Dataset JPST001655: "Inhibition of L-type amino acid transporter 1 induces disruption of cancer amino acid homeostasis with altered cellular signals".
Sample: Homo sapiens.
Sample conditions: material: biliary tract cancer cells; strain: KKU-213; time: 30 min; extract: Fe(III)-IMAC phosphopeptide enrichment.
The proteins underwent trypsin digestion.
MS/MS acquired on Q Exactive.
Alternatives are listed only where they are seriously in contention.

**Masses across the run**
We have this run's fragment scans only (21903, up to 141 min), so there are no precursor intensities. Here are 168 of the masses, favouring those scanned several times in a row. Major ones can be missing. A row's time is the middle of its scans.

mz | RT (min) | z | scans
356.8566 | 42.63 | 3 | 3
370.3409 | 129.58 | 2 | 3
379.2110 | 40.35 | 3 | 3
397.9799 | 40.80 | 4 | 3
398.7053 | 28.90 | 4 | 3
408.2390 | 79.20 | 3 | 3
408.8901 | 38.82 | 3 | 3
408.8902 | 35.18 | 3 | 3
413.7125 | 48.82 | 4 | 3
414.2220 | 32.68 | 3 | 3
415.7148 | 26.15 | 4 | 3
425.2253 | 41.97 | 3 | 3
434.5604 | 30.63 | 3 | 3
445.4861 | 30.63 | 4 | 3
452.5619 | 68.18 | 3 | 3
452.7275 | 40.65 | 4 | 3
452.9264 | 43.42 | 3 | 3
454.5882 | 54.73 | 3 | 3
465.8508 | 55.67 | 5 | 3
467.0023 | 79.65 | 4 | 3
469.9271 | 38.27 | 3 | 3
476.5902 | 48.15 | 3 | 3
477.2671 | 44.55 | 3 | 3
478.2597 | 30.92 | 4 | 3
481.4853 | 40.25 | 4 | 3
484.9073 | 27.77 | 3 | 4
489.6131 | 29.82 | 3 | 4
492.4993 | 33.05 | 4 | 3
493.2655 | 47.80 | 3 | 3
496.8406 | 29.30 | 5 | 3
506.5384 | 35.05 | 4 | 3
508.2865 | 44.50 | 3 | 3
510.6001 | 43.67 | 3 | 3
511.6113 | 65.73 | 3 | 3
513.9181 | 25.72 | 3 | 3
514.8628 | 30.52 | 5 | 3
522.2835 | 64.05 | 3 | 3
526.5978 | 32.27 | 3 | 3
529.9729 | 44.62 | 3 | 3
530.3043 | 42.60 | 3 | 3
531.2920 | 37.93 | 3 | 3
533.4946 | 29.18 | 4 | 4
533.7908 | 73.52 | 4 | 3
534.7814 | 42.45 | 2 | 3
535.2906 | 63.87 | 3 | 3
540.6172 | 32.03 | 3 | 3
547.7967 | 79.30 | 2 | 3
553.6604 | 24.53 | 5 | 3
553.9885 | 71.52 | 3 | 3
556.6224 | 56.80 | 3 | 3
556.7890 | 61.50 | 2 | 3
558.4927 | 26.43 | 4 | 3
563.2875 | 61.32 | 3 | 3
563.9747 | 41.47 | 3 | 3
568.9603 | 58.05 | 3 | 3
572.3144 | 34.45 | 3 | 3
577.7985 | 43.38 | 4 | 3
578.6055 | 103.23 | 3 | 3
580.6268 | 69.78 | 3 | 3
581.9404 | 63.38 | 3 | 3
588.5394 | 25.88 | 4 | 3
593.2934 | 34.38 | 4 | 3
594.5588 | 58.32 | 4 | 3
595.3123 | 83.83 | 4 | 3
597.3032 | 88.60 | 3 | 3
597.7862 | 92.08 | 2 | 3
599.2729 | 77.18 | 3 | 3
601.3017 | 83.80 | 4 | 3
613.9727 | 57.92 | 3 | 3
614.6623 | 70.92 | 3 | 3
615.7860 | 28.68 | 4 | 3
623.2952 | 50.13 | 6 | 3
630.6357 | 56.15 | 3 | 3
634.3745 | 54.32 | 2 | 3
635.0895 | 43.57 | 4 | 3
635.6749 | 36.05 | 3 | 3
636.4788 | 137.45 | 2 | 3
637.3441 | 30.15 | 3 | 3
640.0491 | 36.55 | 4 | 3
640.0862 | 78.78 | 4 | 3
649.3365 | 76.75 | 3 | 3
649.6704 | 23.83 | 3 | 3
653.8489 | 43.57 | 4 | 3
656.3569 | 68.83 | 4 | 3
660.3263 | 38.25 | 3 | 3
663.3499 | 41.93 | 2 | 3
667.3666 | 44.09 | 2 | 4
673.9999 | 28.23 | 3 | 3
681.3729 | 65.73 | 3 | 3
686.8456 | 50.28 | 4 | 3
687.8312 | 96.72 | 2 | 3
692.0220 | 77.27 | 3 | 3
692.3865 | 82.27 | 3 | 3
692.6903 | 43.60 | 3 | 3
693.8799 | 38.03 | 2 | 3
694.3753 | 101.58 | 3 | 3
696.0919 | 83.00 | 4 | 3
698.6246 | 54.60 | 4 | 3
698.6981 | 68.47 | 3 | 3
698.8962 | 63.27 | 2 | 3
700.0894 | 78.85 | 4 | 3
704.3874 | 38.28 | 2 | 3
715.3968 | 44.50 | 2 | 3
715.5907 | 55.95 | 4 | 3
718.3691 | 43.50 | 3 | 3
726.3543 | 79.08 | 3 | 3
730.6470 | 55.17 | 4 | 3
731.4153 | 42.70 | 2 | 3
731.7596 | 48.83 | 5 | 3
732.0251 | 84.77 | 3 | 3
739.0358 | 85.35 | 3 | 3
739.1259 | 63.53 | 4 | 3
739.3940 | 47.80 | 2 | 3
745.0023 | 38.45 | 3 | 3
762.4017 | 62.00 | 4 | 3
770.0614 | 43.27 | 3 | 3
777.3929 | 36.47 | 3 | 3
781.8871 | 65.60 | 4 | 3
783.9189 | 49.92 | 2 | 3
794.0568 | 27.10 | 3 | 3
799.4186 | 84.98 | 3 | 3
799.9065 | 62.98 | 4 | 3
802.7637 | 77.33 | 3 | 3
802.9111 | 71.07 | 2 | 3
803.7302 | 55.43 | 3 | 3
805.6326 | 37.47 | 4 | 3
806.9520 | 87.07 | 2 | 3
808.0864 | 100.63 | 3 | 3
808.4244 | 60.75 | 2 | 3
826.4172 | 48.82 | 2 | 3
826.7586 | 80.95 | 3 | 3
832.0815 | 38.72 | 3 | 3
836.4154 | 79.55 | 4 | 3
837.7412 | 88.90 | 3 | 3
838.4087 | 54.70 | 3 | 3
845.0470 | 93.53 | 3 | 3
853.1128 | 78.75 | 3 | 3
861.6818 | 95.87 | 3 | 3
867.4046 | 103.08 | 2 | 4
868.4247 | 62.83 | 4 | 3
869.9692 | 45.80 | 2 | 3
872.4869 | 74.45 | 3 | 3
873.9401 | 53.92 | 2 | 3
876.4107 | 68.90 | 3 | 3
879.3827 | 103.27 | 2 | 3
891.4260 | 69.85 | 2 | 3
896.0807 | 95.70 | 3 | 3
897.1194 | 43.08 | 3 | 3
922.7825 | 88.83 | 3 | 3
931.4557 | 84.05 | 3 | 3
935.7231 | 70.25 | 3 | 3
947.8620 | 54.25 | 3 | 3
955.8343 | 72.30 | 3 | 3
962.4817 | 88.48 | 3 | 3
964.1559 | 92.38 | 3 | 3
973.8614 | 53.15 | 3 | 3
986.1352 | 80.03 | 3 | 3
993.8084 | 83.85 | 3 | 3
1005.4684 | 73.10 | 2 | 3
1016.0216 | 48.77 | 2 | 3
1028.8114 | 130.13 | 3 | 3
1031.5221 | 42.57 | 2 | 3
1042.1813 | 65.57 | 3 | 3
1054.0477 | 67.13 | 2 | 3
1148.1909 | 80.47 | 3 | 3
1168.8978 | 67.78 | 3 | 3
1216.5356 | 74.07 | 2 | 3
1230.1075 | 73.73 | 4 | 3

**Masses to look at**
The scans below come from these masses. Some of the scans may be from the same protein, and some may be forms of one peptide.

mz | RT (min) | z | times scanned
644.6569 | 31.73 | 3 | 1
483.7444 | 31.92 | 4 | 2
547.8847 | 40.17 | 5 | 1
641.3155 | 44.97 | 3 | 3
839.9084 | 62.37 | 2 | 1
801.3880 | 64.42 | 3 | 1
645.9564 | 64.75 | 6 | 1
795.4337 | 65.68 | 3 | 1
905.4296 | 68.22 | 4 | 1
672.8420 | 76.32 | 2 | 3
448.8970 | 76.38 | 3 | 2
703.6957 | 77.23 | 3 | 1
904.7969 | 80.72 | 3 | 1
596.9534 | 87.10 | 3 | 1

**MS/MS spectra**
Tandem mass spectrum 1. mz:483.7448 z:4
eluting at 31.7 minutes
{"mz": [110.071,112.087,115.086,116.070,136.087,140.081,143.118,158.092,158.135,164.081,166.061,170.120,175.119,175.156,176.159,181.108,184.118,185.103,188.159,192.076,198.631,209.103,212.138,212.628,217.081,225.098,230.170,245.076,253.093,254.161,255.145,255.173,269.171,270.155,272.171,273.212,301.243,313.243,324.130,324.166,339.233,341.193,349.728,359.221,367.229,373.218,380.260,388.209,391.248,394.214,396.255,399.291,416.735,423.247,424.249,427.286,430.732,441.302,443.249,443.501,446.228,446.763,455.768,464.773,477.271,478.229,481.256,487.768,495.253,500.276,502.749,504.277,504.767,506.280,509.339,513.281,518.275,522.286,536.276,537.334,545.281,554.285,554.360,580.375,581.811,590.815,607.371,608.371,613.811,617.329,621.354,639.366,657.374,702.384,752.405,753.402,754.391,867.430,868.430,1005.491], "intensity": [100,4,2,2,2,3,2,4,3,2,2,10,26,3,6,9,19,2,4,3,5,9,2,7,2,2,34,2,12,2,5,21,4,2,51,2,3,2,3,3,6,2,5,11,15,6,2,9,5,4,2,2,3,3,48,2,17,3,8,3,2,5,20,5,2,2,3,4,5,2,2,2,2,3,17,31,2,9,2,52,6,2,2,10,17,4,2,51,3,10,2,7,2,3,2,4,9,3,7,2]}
Interpreted peaks:
175.119  y1
272.171  y2
367.229  b1
184.118  b1^2
424.249  b2
212.628  b2^2
537.334  b3
269.171  b3^2
608.371  b4
373.218  b5^2
430.732  b6^2
495.253  b7^2
158.092  y1-NH3
254.161  y2-H2O
255.145  y2-NH3
341.193  y3-H3PO4
349.728  y4-H3PO4^2
423.247  y5-H3PO4^2
487.768  y6-H3PO4^2
545.281  y7-H3PO4^2
613.811  y8-H3PO4^2
339.233  a1
396.255  a2
509.339  a3
580.375  a4
181.108  internal AH-CO
209.103  internal AH
217.081  internal DE-CO
225.098  internal HD-CO
245.076  internal DE
253.093  internal HD
324.130  internal AHD
110.071  imm H
112.087  imm R-NH3
230.170  intact tag
Match: [TMT6plex]-HGLAHDEM[Oxidation]K[TMT6plex]S[Phospho]PR
Confidence: 99%

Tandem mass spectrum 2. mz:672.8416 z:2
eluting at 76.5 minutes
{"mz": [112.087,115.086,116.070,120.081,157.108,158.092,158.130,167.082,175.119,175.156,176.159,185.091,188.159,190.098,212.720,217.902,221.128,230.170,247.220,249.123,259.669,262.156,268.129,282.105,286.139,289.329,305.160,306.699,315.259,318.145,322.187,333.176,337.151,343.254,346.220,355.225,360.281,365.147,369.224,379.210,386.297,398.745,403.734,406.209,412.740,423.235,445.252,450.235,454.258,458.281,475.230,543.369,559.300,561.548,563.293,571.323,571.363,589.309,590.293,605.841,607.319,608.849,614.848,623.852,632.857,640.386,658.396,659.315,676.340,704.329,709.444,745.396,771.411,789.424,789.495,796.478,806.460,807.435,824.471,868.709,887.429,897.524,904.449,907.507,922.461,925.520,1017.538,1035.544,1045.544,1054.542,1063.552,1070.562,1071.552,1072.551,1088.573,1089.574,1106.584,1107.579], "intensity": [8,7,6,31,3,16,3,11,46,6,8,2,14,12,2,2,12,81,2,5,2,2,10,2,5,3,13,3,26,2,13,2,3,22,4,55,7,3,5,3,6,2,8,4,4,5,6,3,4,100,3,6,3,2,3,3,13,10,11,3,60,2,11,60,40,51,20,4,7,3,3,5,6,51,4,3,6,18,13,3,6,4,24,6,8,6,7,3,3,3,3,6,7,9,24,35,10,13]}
Interpreted peaks:
175.119  y1
322.187  y2
423.235  y3
607.319  y5
343.254  b1
458.281  b2
571.363  b3
157.108  y1-H2O
158.092  y1-NH3
305.160  y2-NH3
406.209  y3-NH3
589.309  y5-H2O
590.293  y5-NH3
676.340  y6-H3PO4
789.424  y7-H3PO4
640.386  b4-H3PO4
824.471  b6-H3PO4
925.520  b7-H3PO4
315.259  a1
543.369  a3
623.852  prec-H3PO4^2
167.082  internal PS-H2O
185.091  internal PS
221.128  internal TF-CO
249.123  internal TF
268.129  internal PST-H2O
286.139  internal PST
112.087  imm R-NH3
120.081  imm F
230.170  intact tag
Match: [TMT6plex]-IDIS[Phospho]PSTFR
Confidence: 99%

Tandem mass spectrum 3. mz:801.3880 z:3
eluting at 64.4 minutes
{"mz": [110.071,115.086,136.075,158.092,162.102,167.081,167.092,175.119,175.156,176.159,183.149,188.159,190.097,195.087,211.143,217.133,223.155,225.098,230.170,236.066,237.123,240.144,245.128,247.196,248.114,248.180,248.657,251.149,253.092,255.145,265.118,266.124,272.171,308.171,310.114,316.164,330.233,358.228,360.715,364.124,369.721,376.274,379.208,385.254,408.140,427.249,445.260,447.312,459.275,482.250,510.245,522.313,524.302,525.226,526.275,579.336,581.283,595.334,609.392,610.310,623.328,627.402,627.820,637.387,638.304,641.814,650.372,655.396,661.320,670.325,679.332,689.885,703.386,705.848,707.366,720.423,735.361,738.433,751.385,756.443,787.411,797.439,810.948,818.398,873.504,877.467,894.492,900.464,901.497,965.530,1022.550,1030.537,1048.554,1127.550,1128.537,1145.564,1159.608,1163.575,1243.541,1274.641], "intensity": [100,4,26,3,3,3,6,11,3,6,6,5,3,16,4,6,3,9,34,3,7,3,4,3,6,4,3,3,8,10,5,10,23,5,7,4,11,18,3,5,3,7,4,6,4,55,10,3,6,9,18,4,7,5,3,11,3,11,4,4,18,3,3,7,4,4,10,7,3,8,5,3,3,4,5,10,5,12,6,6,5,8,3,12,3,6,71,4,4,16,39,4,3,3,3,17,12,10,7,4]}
Interpreted peaks:
175.119  y1
272.171  y2
385.254  y3
522.313  y4
579.336  y5
650.372  y6
797.439  y7
894.492  y8
965.530  y9
1022.550  y10
1159.608  y11
1274.641  y12
358.228  b1
525.226  b2
735.361  b4
1243.541  b8
158.092  y1-NH3
255.145  y2-NH3
877.467  y8-NH3
427.249  b2-H3PO4
524.302  b3-H3PO4
637.387  b4-H3PO4
738.433  b5-H3PO4
818.398  b5-H2O
901.497  b6-H3PO4
1030.537  b7-H3PO4
1145.564  b8-H3PO4
641.814  b9-H3PO4^2
670.325  b10-H3PO4^2
705.848  b11-H3PO4^2
330.233  a1
707.366  a4
167.092  internal HG-CO
183.149  internal PL-CO
195.087  internal HG
211.143  internal PL
217.133  internal PF-CO
223.155  internal HL-CO
225.098  internal DH-CO
237.123  internal TY-CO
245.128  internal PF
251.149  internal HL
253.092  internal DH
265.118  internal TY
266.124  internal HGA
308.171  internal GHL
310.114  internal DHG
316.164  internal APF
379.208  internal AGHL
408.140  internal YED
510.245  internal PFAGH
623.328  internal PFAGHL
110.071  imm H
136.075  imm Y
230.170  intact tag
Match: [TMT6plex]-QS[Phospho]PLTYEDHGAPFAGHLPR
Confidence: 99%

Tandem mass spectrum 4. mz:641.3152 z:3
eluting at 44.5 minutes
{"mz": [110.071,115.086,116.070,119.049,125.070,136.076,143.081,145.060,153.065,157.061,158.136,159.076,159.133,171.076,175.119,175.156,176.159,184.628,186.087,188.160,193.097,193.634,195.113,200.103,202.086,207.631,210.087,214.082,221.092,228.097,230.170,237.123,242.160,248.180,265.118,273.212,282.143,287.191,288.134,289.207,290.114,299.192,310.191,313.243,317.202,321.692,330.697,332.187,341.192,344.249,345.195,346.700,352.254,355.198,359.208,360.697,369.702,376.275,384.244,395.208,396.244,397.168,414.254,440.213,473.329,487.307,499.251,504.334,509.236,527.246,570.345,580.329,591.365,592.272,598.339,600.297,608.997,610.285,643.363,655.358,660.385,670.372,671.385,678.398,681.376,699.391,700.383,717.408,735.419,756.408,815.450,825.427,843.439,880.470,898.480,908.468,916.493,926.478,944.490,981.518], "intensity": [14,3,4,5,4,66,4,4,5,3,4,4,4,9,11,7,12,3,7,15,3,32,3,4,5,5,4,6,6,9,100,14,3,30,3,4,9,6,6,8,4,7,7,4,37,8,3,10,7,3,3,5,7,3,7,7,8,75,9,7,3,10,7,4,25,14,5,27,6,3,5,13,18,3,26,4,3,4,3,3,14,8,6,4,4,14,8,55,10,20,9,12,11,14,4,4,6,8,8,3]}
Interpreted peaks:
376.275  y1
504.334  y2
591.365  y3
317.202  b1
414.254  b2
598.339  b4
699.391  b5
756.408  b6
843.439  b7
944.490  b8
487.307  y2-NH3
660.385  y4-H3PO4
330.697  y4-H3PO4^2
717.408  y5-H3PO4
359.208  y5-H3PO4^2
880.470  y6-H3PO4
981.518  y7-H3PO4
396.244  b2-H2O
580.329  b4-H2O
681.376  b5-H2O
825.427  b7-H2O
926.478  b8-H2O
289.207  a1
570.345  a4
815.450  a7
916.493  a8
145.060  internal GS
159.076  internal TG
193.097  internal YG-CO
195.113  internal PP
221.092  internal YG
237.123  internal TY-CO
265.118  internal TY
282.143  internal PPS
440.213  internal PPSTG
527.246  internal PPSTGS
136.076  imm Y
230.170  intact tag
Match: [TMT6plex]-SPPSTGSTYGS[Phospho]SQK[TMT6plex]
Confidence: 95%

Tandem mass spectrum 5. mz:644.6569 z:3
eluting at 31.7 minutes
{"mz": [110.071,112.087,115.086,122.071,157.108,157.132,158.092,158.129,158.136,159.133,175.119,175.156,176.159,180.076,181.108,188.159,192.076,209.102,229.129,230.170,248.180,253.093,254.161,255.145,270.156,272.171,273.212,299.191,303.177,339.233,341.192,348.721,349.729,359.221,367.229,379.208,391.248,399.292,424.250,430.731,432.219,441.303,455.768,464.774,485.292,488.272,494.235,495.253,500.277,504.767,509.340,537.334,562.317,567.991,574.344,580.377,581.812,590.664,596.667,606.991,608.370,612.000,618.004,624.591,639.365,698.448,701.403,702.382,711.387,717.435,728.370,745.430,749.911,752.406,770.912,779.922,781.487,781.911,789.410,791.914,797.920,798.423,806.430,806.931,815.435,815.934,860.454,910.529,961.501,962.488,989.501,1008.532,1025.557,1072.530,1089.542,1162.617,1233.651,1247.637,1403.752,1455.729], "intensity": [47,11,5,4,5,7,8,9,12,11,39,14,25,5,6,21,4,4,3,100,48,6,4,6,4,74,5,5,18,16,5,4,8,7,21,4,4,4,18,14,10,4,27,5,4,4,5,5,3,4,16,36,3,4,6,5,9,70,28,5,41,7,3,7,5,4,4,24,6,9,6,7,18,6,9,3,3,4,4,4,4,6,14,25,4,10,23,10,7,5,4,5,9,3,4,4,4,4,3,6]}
Same neutral mass as scan 1, in a different charge state and at about the same time. The peaks in common include that scan's b1, b2, b3, b4, b6^2, b7^2, y1 and y2.
Interpreted peaks:
175.119  y1
272.171  y2
367.229  b1
424.250  b2
537.334  b3
608.370  b4
745.430  b5
860.454  b6
430.731  b6^2
989.501  b7
495.253  b7^2
157.108  y1-H2O
158.092  y1-NH3
254.161  y2-H2O
255.145  y2-NH3
341.192  y3-H3PO4
698.448  y4-H3PO4
349.729  y4-H3PO4^2
1072.530  b8-CH4SO
781.911  b10-H3PO4^2
339.233  a1
509.340  a3
580.377  a4
717.435  a5
961.501  a7
612.000  prec-H3PO4^3
379.208  internal GLAH
110.071  imm H
112.087  imm R-NH3
230.170  intact tag
Match: [TMT6plex]-HGLAHDEM[Oxidation]K[TMT6plex]S[Phospho]PR
Confidence: 99%

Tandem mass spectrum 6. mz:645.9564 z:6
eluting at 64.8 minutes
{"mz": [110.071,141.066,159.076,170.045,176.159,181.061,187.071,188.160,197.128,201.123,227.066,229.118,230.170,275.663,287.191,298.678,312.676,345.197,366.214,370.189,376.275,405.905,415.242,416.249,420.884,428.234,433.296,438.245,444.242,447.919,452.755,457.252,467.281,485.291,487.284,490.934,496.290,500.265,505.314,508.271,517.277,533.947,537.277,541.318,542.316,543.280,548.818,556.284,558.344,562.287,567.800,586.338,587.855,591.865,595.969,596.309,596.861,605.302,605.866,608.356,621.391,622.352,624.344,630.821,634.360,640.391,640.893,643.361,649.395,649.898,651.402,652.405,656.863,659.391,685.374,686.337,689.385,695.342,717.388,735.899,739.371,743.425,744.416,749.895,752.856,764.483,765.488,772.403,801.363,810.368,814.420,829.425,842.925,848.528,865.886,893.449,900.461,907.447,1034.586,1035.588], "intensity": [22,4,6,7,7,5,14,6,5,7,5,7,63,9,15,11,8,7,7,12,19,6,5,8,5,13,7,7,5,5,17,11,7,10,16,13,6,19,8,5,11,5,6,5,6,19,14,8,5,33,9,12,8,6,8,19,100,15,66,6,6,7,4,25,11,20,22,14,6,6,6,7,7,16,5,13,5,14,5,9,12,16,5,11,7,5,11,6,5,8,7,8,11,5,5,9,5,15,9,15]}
Interpreted peaks:
376.275  y1
505.314  y2
634.360  y3
452.755  y5^2
517.277  y6^2
567.800  y7^2
596.309  y8^2
416.249  b1
487.284  b2
624.344  b3
312.676  b3^2
739.371  b4
370.189  b4^2
548.818  b5^2
366.214  b5^3
622.352  b6^2
415.242  b6^3
444.242  y5-NH3^2
508.271  y6-H2O^2
630.821  y9-H3PO4^2
695.342  y10-H3PO4^2
752.856  y11-H3PO4^2
810.368  y12-H3PO4^2
656.863  b7-H3PO4^2
685.374  b8-H3PO4^2
749.895  b9-H3PO4^2
814.420  b10-H3PO4^2
842.925  b11-H3PO4^2
907.447  b12-H3PO4^2
110.071  imm H
230.170  intact tag
Match: [TMT6plex]-WAHDK[TMT6plex]FS[Phospho]GEEGEIEDDES[Phospho]GTENREEK[TMT6plex]
Confidence: 90%
Competing matches: [TMT6plex]-WAHDK[TMT6plex]FS[Phospho]GEEGEIEDDESGT[Phospho]ENREEK[TMT6plex] [5%]

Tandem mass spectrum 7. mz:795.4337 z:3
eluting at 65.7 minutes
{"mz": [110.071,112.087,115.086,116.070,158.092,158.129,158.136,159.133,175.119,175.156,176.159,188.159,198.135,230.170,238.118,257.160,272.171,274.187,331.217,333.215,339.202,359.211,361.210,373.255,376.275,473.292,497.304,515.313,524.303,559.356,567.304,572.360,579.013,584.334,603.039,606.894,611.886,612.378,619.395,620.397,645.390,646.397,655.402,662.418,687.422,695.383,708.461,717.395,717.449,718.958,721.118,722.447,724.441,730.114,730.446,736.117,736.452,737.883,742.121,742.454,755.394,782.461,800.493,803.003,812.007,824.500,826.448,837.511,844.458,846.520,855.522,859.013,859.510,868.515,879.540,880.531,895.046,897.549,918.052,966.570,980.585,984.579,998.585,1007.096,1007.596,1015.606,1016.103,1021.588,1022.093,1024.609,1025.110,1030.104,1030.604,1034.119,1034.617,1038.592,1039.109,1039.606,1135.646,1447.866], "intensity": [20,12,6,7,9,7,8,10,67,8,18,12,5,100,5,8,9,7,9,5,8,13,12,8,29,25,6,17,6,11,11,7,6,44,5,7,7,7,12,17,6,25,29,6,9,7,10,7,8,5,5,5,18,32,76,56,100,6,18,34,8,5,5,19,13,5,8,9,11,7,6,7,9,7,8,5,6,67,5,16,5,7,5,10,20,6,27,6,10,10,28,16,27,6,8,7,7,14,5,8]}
Interpreted peaks:
175.119  y1
274.187  y2
373.255  y3
559.356  y5
800.493  y7
897.549  y8
359.211  b1
515.313  b2
158.092  y1-NH3
257.160  y2-NH3
879.540  y8-H2O
880.531  y8-NH3
966.570  y9-H3PO4
662.418  y10-H3PO4^2
718.958  y11-H3PO4^2
803.003  y13-H3PO4^2
497.304  b2-H2O
584.334  b3-H3PO4
611.886  b7-H3PO4^2
695.383  b8-H3PO4^2
331.217  a1
339.202  internal PLQ
112.087  imm R-NH3
230.170  intact tag
Match: [TMT6plex]-ERS[Phospho]PALK[TMT6plex]S[Phospho]PLQSVVVR
Confidence: 99%

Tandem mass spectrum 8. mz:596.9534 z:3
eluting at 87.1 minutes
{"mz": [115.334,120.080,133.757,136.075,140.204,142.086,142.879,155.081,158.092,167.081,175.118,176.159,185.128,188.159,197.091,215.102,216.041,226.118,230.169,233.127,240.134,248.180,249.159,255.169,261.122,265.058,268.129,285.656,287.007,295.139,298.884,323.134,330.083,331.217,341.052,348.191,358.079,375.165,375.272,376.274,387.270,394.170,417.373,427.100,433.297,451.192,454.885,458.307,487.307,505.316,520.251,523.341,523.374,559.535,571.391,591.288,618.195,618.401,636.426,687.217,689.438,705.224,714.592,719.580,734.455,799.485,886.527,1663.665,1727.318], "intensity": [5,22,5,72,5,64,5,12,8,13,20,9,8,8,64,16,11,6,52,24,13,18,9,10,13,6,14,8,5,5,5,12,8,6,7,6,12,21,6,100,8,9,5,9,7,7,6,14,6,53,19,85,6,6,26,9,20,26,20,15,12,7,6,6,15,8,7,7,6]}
Interpreted peaks:
376.274  y1
523.341  y2
636.426  y3
799.485  y4
886.527  y5
215.102  b2
197.091  b2-H2O
268.129  b3-H2O
375.165  internal PYN
618.195  internal PYNY[Phospho]
705.224  internal PYNY[Phospho]S
120.080  imm F
136.075  imm Y
216.041  imm Y(ph)
230.169  intact tag
Match: [Acetyl]-ATAPYNY[Phospho]SYIFK[TMT6plex]
Confidence: 40%
Competing matches: [Acetyl]-ATAPY[Phospho]NYSYIFK[TMT6plex] [30%]; [Acetyl]-ATAPYNYS[Phospho]YIFK[TMT6plex] [20%]

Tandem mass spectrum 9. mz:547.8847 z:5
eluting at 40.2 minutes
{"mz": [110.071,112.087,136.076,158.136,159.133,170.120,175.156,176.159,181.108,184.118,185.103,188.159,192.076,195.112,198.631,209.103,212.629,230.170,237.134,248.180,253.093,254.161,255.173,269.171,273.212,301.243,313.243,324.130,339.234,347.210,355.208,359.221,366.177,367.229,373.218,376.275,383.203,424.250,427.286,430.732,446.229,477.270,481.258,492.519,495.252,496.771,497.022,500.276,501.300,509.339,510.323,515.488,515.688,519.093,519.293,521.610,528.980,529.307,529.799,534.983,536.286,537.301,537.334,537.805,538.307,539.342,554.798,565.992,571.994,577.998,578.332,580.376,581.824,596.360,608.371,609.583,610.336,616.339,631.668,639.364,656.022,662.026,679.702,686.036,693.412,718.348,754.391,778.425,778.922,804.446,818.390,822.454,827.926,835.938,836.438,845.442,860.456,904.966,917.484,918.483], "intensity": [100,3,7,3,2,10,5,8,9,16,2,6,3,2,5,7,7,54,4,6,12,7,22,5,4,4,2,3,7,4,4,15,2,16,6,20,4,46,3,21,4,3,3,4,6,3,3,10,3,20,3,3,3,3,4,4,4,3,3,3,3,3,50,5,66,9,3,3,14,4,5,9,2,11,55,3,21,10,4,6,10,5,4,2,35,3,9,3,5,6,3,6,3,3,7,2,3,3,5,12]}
Against scan 1, the neutral mass is about 803.44 Da heavier. Shared peaks include that scan's b2, b2^2, b3, b3^2, b4, b5^2, b6^2 and b7^2.
Interpreted peaks:
376.275  y1
539.342  y2
596.360  y3
693.412  y4
347.210  y4^2
822.454  y5
538.307  y7^2
367.229  b1
184.118  b1^2
424.250  b2
212.629  b2^2
537.334  b3
269.171  b3^2
608.371  b4
373.218  b5^2
860.456  b6
430.732  b6^2
495.252  b7^2
804.446  y5-H2O
529.307  y7-H2O^2
529.799  y7-NH3^2
339.234  a1
509.339  a3
580.376  a4
181.108  internal AH-CO
209.103  internal AH
253.093  internal HD
254.161  internal PR
324.130  internal AHD
383.203  internal PRE
110.071  imm H
112.087  imm R-NH3
136.076  imm Y
230.170  intact tag
Match: [TMT6plex]-HGLAHDEM[Oxidation]K[TMT6plex]S[Phospho]PREPGYK[TMT6plex]
Confidence: 99%

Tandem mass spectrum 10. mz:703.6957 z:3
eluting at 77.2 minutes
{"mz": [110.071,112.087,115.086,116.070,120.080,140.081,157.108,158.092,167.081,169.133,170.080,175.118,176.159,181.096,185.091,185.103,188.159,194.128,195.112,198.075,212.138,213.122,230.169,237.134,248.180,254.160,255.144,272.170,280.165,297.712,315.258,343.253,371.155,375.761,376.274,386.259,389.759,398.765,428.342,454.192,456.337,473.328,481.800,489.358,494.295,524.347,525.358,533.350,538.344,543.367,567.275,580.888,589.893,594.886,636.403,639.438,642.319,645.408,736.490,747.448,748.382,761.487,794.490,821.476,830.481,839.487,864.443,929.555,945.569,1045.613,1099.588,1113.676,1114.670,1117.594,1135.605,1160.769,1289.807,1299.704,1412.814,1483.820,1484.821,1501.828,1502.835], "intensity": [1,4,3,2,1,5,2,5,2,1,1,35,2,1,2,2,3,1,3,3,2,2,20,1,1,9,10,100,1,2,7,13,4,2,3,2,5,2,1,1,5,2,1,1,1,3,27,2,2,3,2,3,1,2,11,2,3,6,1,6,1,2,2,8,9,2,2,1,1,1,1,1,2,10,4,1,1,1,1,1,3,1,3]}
Interpreted peaks:
175.118  y1
272.170  y2
343.253  b1
456.337  b2
157.108  y1-H2O
158.092  y1-NH3
254.160  y2-H2O
255.144  y2-NH3
1135.605  y11-H3PO4
525.358  b3-H3PO4
389.759  b5-H3PO4^2
481.800  b7-H3PO4^2
538.344  b8-H3PO4^2
594.886  b9-H3PO4^2
1289.807  b10-H3PO4
645.408  b10-H3PO4^2
315.258  a1
428.342  a2
167.081  internal PS-H2O
185.091  internal PS
112.087  imm R-NH3
230.169  intact tag
Match: [TMT6plex]-LLS[Phospho]PRPSLLTPT[Phospho]GDPR
Confidence: 65%
Competing matches: [TMT6plex]-LLS[Phospho]PRPSLLT[Phospho]PTGDPR [30%]

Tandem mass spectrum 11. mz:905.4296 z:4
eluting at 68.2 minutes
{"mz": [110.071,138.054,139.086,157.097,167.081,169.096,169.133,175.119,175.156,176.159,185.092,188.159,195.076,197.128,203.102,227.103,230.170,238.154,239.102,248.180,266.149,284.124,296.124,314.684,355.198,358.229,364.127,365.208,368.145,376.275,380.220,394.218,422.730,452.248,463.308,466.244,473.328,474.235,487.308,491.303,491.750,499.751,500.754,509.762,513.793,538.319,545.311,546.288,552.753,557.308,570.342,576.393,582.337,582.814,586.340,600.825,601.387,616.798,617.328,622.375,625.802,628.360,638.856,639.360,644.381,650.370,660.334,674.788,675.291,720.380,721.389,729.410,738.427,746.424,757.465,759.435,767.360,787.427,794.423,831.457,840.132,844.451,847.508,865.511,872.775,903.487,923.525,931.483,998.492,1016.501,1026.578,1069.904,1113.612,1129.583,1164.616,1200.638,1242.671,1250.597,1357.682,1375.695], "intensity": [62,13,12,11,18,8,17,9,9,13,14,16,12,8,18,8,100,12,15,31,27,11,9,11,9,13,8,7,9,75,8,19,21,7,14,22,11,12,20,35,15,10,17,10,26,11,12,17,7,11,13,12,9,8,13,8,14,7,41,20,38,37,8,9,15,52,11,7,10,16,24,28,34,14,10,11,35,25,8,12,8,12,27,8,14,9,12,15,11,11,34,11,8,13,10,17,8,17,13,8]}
Interpreted peaks:
376.275  y1
491.303  y2
628.360  y3
314.684  y3^2
729.410  y4
365.208  y4^2
1026.578  y7
513.793  y7^2
1113.612  y8
557.308  y8^2
1200.638  y9
600.825  y9^2
487.308  b3
650.370  b4
787.427  b5
394.218  b5^2
844.451  b6
422.730  b6^2
931.483  b7
466.244  b7^2
509.762  b8^2
674.788  b10^2
831.457  y14-H3PO4^2
500.754  b8-H2O^2
1250.597  b10-H3PO4
625.802  b10-H3PO4^2
767.360  b13-H3PO4^2
622.375  a4
759.435  a5
903.487  a7
284.124  internal PEG
364.127  internal PVS[Phospho]
110.071  imm H
230.170  intact tag
675.291  b10^2 isotope
Match: [TMT6plex]-SLGYHGSSYS[Phospho]PEGVEPVS[Phospho]PVSSPSLTHDK[TMT6plex]
Confidence: 85%
Competing matches: [TMT6plex]-SLGYHGSS[Phospho]YSPEGVEPVS[Phospho]PVSSPSLTHDK[TMT6plex] [15%]

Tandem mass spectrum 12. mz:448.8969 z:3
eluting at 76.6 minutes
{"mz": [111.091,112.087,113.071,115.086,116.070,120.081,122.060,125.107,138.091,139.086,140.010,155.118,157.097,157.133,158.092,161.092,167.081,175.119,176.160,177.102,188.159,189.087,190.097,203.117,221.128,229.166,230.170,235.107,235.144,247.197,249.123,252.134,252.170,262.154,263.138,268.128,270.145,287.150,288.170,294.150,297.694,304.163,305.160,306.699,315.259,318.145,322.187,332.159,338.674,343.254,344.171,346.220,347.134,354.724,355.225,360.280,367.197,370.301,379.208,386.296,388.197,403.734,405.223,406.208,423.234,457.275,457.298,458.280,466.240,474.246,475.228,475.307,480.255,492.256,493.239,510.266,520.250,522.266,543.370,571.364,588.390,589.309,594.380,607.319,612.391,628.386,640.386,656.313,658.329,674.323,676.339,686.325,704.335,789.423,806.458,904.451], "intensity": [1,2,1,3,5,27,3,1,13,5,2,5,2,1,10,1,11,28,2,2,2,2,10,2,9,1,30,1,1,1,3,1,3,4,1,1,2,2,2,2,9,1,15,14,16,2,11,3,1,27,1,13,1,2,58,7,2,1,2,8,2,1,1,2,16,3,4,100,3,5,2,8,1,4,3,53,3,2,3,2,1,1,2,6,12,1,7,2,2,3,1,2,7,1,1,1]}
The same neutral mass as scan 2, at another charge and at about the same time. Shared peaks include that scan's b1, b2, b3, y1, y2, y3 and y5.
Interpreted peaks:
175.119  y1
322.187  y2
423.234  y3
510.266  y4
607.319  y5
304.163  y5^2
343.254  b1
458.280  b2
571.364  b3
158.092  y1-NH3
305.160  y2-NH3
405.223  y3-H2O
406.208  y3-NH3
203.117  y3-H2O^2
492.256  y4-H2O
493.239  y4-NH3
589.309  y5-H2O
676.339  y6-H3PO4
338.674  y6-H3PO4^2
789.423  y7-H3PO4
640.386  b4-H3PO4
315.259  a1
543.370  a3
161.092  internal ST-CO
189.087  internal ST
221.128  internal TF-CO
249.123  internal TF
112.087  imm R-NH3
120.081  imm F
230.170  intact tag
Match: [TMT6plex]-IDIS[Phospho]PSTFR
Confidence: 99%

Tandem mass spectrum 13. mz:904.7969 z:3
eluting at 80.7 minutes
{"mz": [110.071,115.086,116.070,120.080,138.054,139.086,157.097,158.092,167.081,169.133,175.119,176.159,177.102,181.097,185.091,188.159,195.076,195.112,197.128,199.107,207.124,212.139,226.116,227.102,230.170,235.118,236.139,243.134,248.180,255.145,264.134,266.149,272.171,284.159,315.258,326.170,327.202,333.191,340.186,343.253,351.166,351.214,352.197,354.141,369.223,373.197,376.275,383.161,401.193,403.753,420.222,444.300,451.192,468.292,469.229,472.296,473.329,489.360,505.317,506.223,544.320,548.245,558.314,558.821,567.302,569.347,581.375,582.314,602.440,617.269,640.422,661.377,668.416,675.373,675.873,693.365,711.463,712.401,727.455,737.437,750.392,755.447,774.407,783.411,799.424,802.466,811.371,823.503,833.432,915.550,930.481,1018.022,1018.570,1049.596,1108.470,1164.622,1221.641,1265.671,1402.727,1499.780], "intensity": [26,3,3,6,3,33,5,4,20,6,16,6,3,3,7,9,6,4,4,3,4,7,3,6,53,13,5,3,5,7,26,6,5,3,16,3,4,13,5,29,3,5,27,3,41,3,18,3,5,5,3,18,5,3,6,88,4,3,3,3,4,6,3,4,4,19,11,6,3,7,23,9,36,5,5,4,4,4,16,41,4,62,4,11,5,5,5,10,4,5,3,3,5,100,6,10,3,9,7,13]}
Interpreted peaks:
175.119  y1
272.171  y2
369.223  y3
468.292  y4
581.375  y5
823.503  y7
1049.596  y9
1164.622  y10
1265.671  y11
1402.727  y12
1499.780  y13
750.392  y13^2
343.253  b1
472.296  b2
569.347  b3
668.416  b4
755.447  b5
158.092  y1-NH3
255.145  y2-NH3
351.214  y3-H2O
352.197  y3-NH3
833.432  y15-H3PO4^2
930.481  y17-H3PO4^2
737.437  b5-H2O
1018.570  b8-H3PO4
675.373  b11-H3PO4^2
783.411  b13-H3PO4^2
315.258  a1
444.300  a2
640.422  a4
727.455  a5
157.097  internal SP-CO
167.081  internal SP-H2O
169.133  internal PV-CO
185.091  internal SP
195.112  internal PP
197.128  internal PV
199.107  internal EP-CO
207.124  internal PH-CO
227.102  internal EP
235.118  internal PH
243.134  internal EL
266.149  internal PVS-H2O
284.159  internal PVS
326.170  internal EPV
340.186  internal PEL
354.141  internal HTD
451.192  internal PHTD
469.229  internal PELE
548.245  internal PPHTD
582.314  internal PELEL
110.071  imm H
230.170  intact tag
675.873  b11-H3PO4^2 isotope
Match: [TMT6plex]-LEPVSPPS[Phospho]PPHTDPELELVPPR
Confidence: 99%

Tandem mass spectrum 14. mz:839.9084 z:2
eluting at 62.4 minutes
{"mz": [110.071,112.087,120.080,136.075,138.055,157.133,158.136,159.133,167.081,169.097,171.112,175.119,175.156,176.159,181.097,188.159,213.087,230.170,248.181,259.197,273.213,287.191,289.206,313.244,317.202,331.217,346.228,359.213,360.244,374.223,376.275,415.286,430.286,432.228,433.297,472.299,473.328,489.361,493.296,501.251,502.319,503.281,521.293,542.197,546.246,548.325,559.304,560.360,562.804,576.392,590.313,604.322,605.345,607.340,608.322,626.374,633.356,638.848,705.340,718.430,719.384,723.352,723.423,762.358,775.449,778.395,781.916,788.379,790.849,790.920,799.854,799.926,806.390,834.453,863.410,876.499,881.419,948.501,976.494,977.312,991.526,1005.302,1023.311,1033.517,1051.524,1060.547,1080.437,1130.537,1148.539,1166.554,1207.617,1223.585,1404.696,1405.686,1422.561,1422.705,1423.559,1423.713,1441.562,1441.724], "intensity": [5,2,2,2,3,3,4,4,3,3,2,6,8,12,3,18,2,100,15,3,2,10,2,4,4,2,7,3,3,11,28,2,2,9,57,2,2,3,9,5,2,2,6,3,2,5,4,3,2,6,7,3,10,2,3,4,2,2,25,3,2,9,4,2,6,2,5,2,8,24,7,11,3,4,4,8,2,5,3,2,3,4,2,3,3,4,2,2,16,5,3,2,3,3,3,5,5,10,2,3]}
Interpreted peaks:
376.275  y1
433.297  y2
548.325  y3
605.345  y4
718.430  y5
775.449  y6
876.499  y7
991.526  y8
287.191  b1
374.223  b2
521.293  b3
415.286  y2-H2O
1060.547  y9-H3PO4
1207.617  y10-H3PO4
503.281  b3-H2O
590.313  b4-H3PO4
705.340  b5-H3PO4
806.390  b6-H3PO4
863.410  b7-H3PO4
976.494  b8-H3PO4
1033.517  b9-H3PO4
1148.539  b10-H3PO4
259.197  a1
346.228  a2
493.296  a3
790.920  prec-H3PO4^2
171.112  internal GL
120.080  imm F
230.170  intact tag
Match: [TMT6plex]-GSFS[Phospho]DTGLGDGK[TMT6plex]
Confidence: 85%
Competing matches: [TMT6plex]-GSFSDT[Phospho]GLGDGK[TMT6plex] [15%]

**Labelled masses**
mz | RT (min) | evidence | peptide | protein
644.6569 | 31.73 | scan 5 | [TMT6plex]-HGLAHDEM[Oxidation]K[TMT6plex]S[Phospho]PR | THRAP3
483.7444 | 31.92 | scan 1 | [TMT6plex]-HGLAHDEM[Oxidation]K[TMT6plex]S[Phospho]PR | THRAP3
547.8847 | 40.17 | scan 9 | [TMT6plex]-HGLAHDEM[Oxidation]K[TMT6plex]S[Phospho]PREPGYK[TMT6plex] | THRAP3
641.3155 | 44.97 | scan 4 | [TMT6plex]-SPPSTGSTYGS[Phospho]SQK[TMT6plex] | THRAP3
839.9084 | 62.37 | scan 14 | [TMT6plex]-GSFS[Phospho]DTGLGDGK[TMT6plex] (site uncertain) | THRAP3
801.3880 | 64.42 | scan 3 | [TMT6plex]-QS[Phospho]PLTYEDHGAPFAGHLPR | NCOR2
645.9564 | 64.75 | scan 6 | [TMT6plex]-WAHDK[TMT6plex]FS[Phospho]GEEGEIEDDES[Phospho]GTENREEK[TMT6plex] (site uncertain) | THRAP3
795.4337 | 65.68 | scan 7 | [TMT6plex]-ERS[Phospho]PALK[TMT6plex]S[Phospho]PLQSVVVR | THRAP3
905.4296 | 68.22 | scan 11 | [TMT6plex]-SLGYHGSSYS[Phospho]PEGVEPVS[Phospho]PVSSPSLTHDK[TMT6plex] (site uncertain) | NCOR2
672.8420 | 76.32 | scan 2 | [TMT6plex]-IDIS[Phospho]PSTFR | THRAP3
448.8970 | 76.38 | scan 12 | [TMT6plex]-IDIS[Phospho]PSTFR | THRAP3
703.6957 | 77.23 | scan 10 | [TMT6plex]-LLS[Phospho]PRPSLLTPT[Phospho]GDPR (site uncertain) | NCOR2
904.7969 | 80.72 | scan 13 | [TMT6plex]-LEPVSPPS[Phospho]PPHTDPELELVPPR | NCOR2
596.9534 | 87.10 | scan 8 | [Acetyl]-ATAPYNY[Phospho]SYIFK[TMT6plex] (site uncertain) | RAB14

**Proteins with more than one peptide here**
- Scans 1, 2, 4, 5, 6, 7, 9, 12 and 14: 7 peptides of Thyroid hormone receptor-associated protein 3 (THRAP3, Q9Y2W1). These scans cover residues 246-261, 320-333, 376-387, 679-687, 689-705 and 922-947 of its 955 residues.
- Scans 3, 10, 11 and 13: 4 peptides of Nuclear receptor corepressor 2 (NCOR2, Q9Y618). These scans cover residues 145-166, 937-952, 1538-1556 and 2037-2065 of its 2514 residues.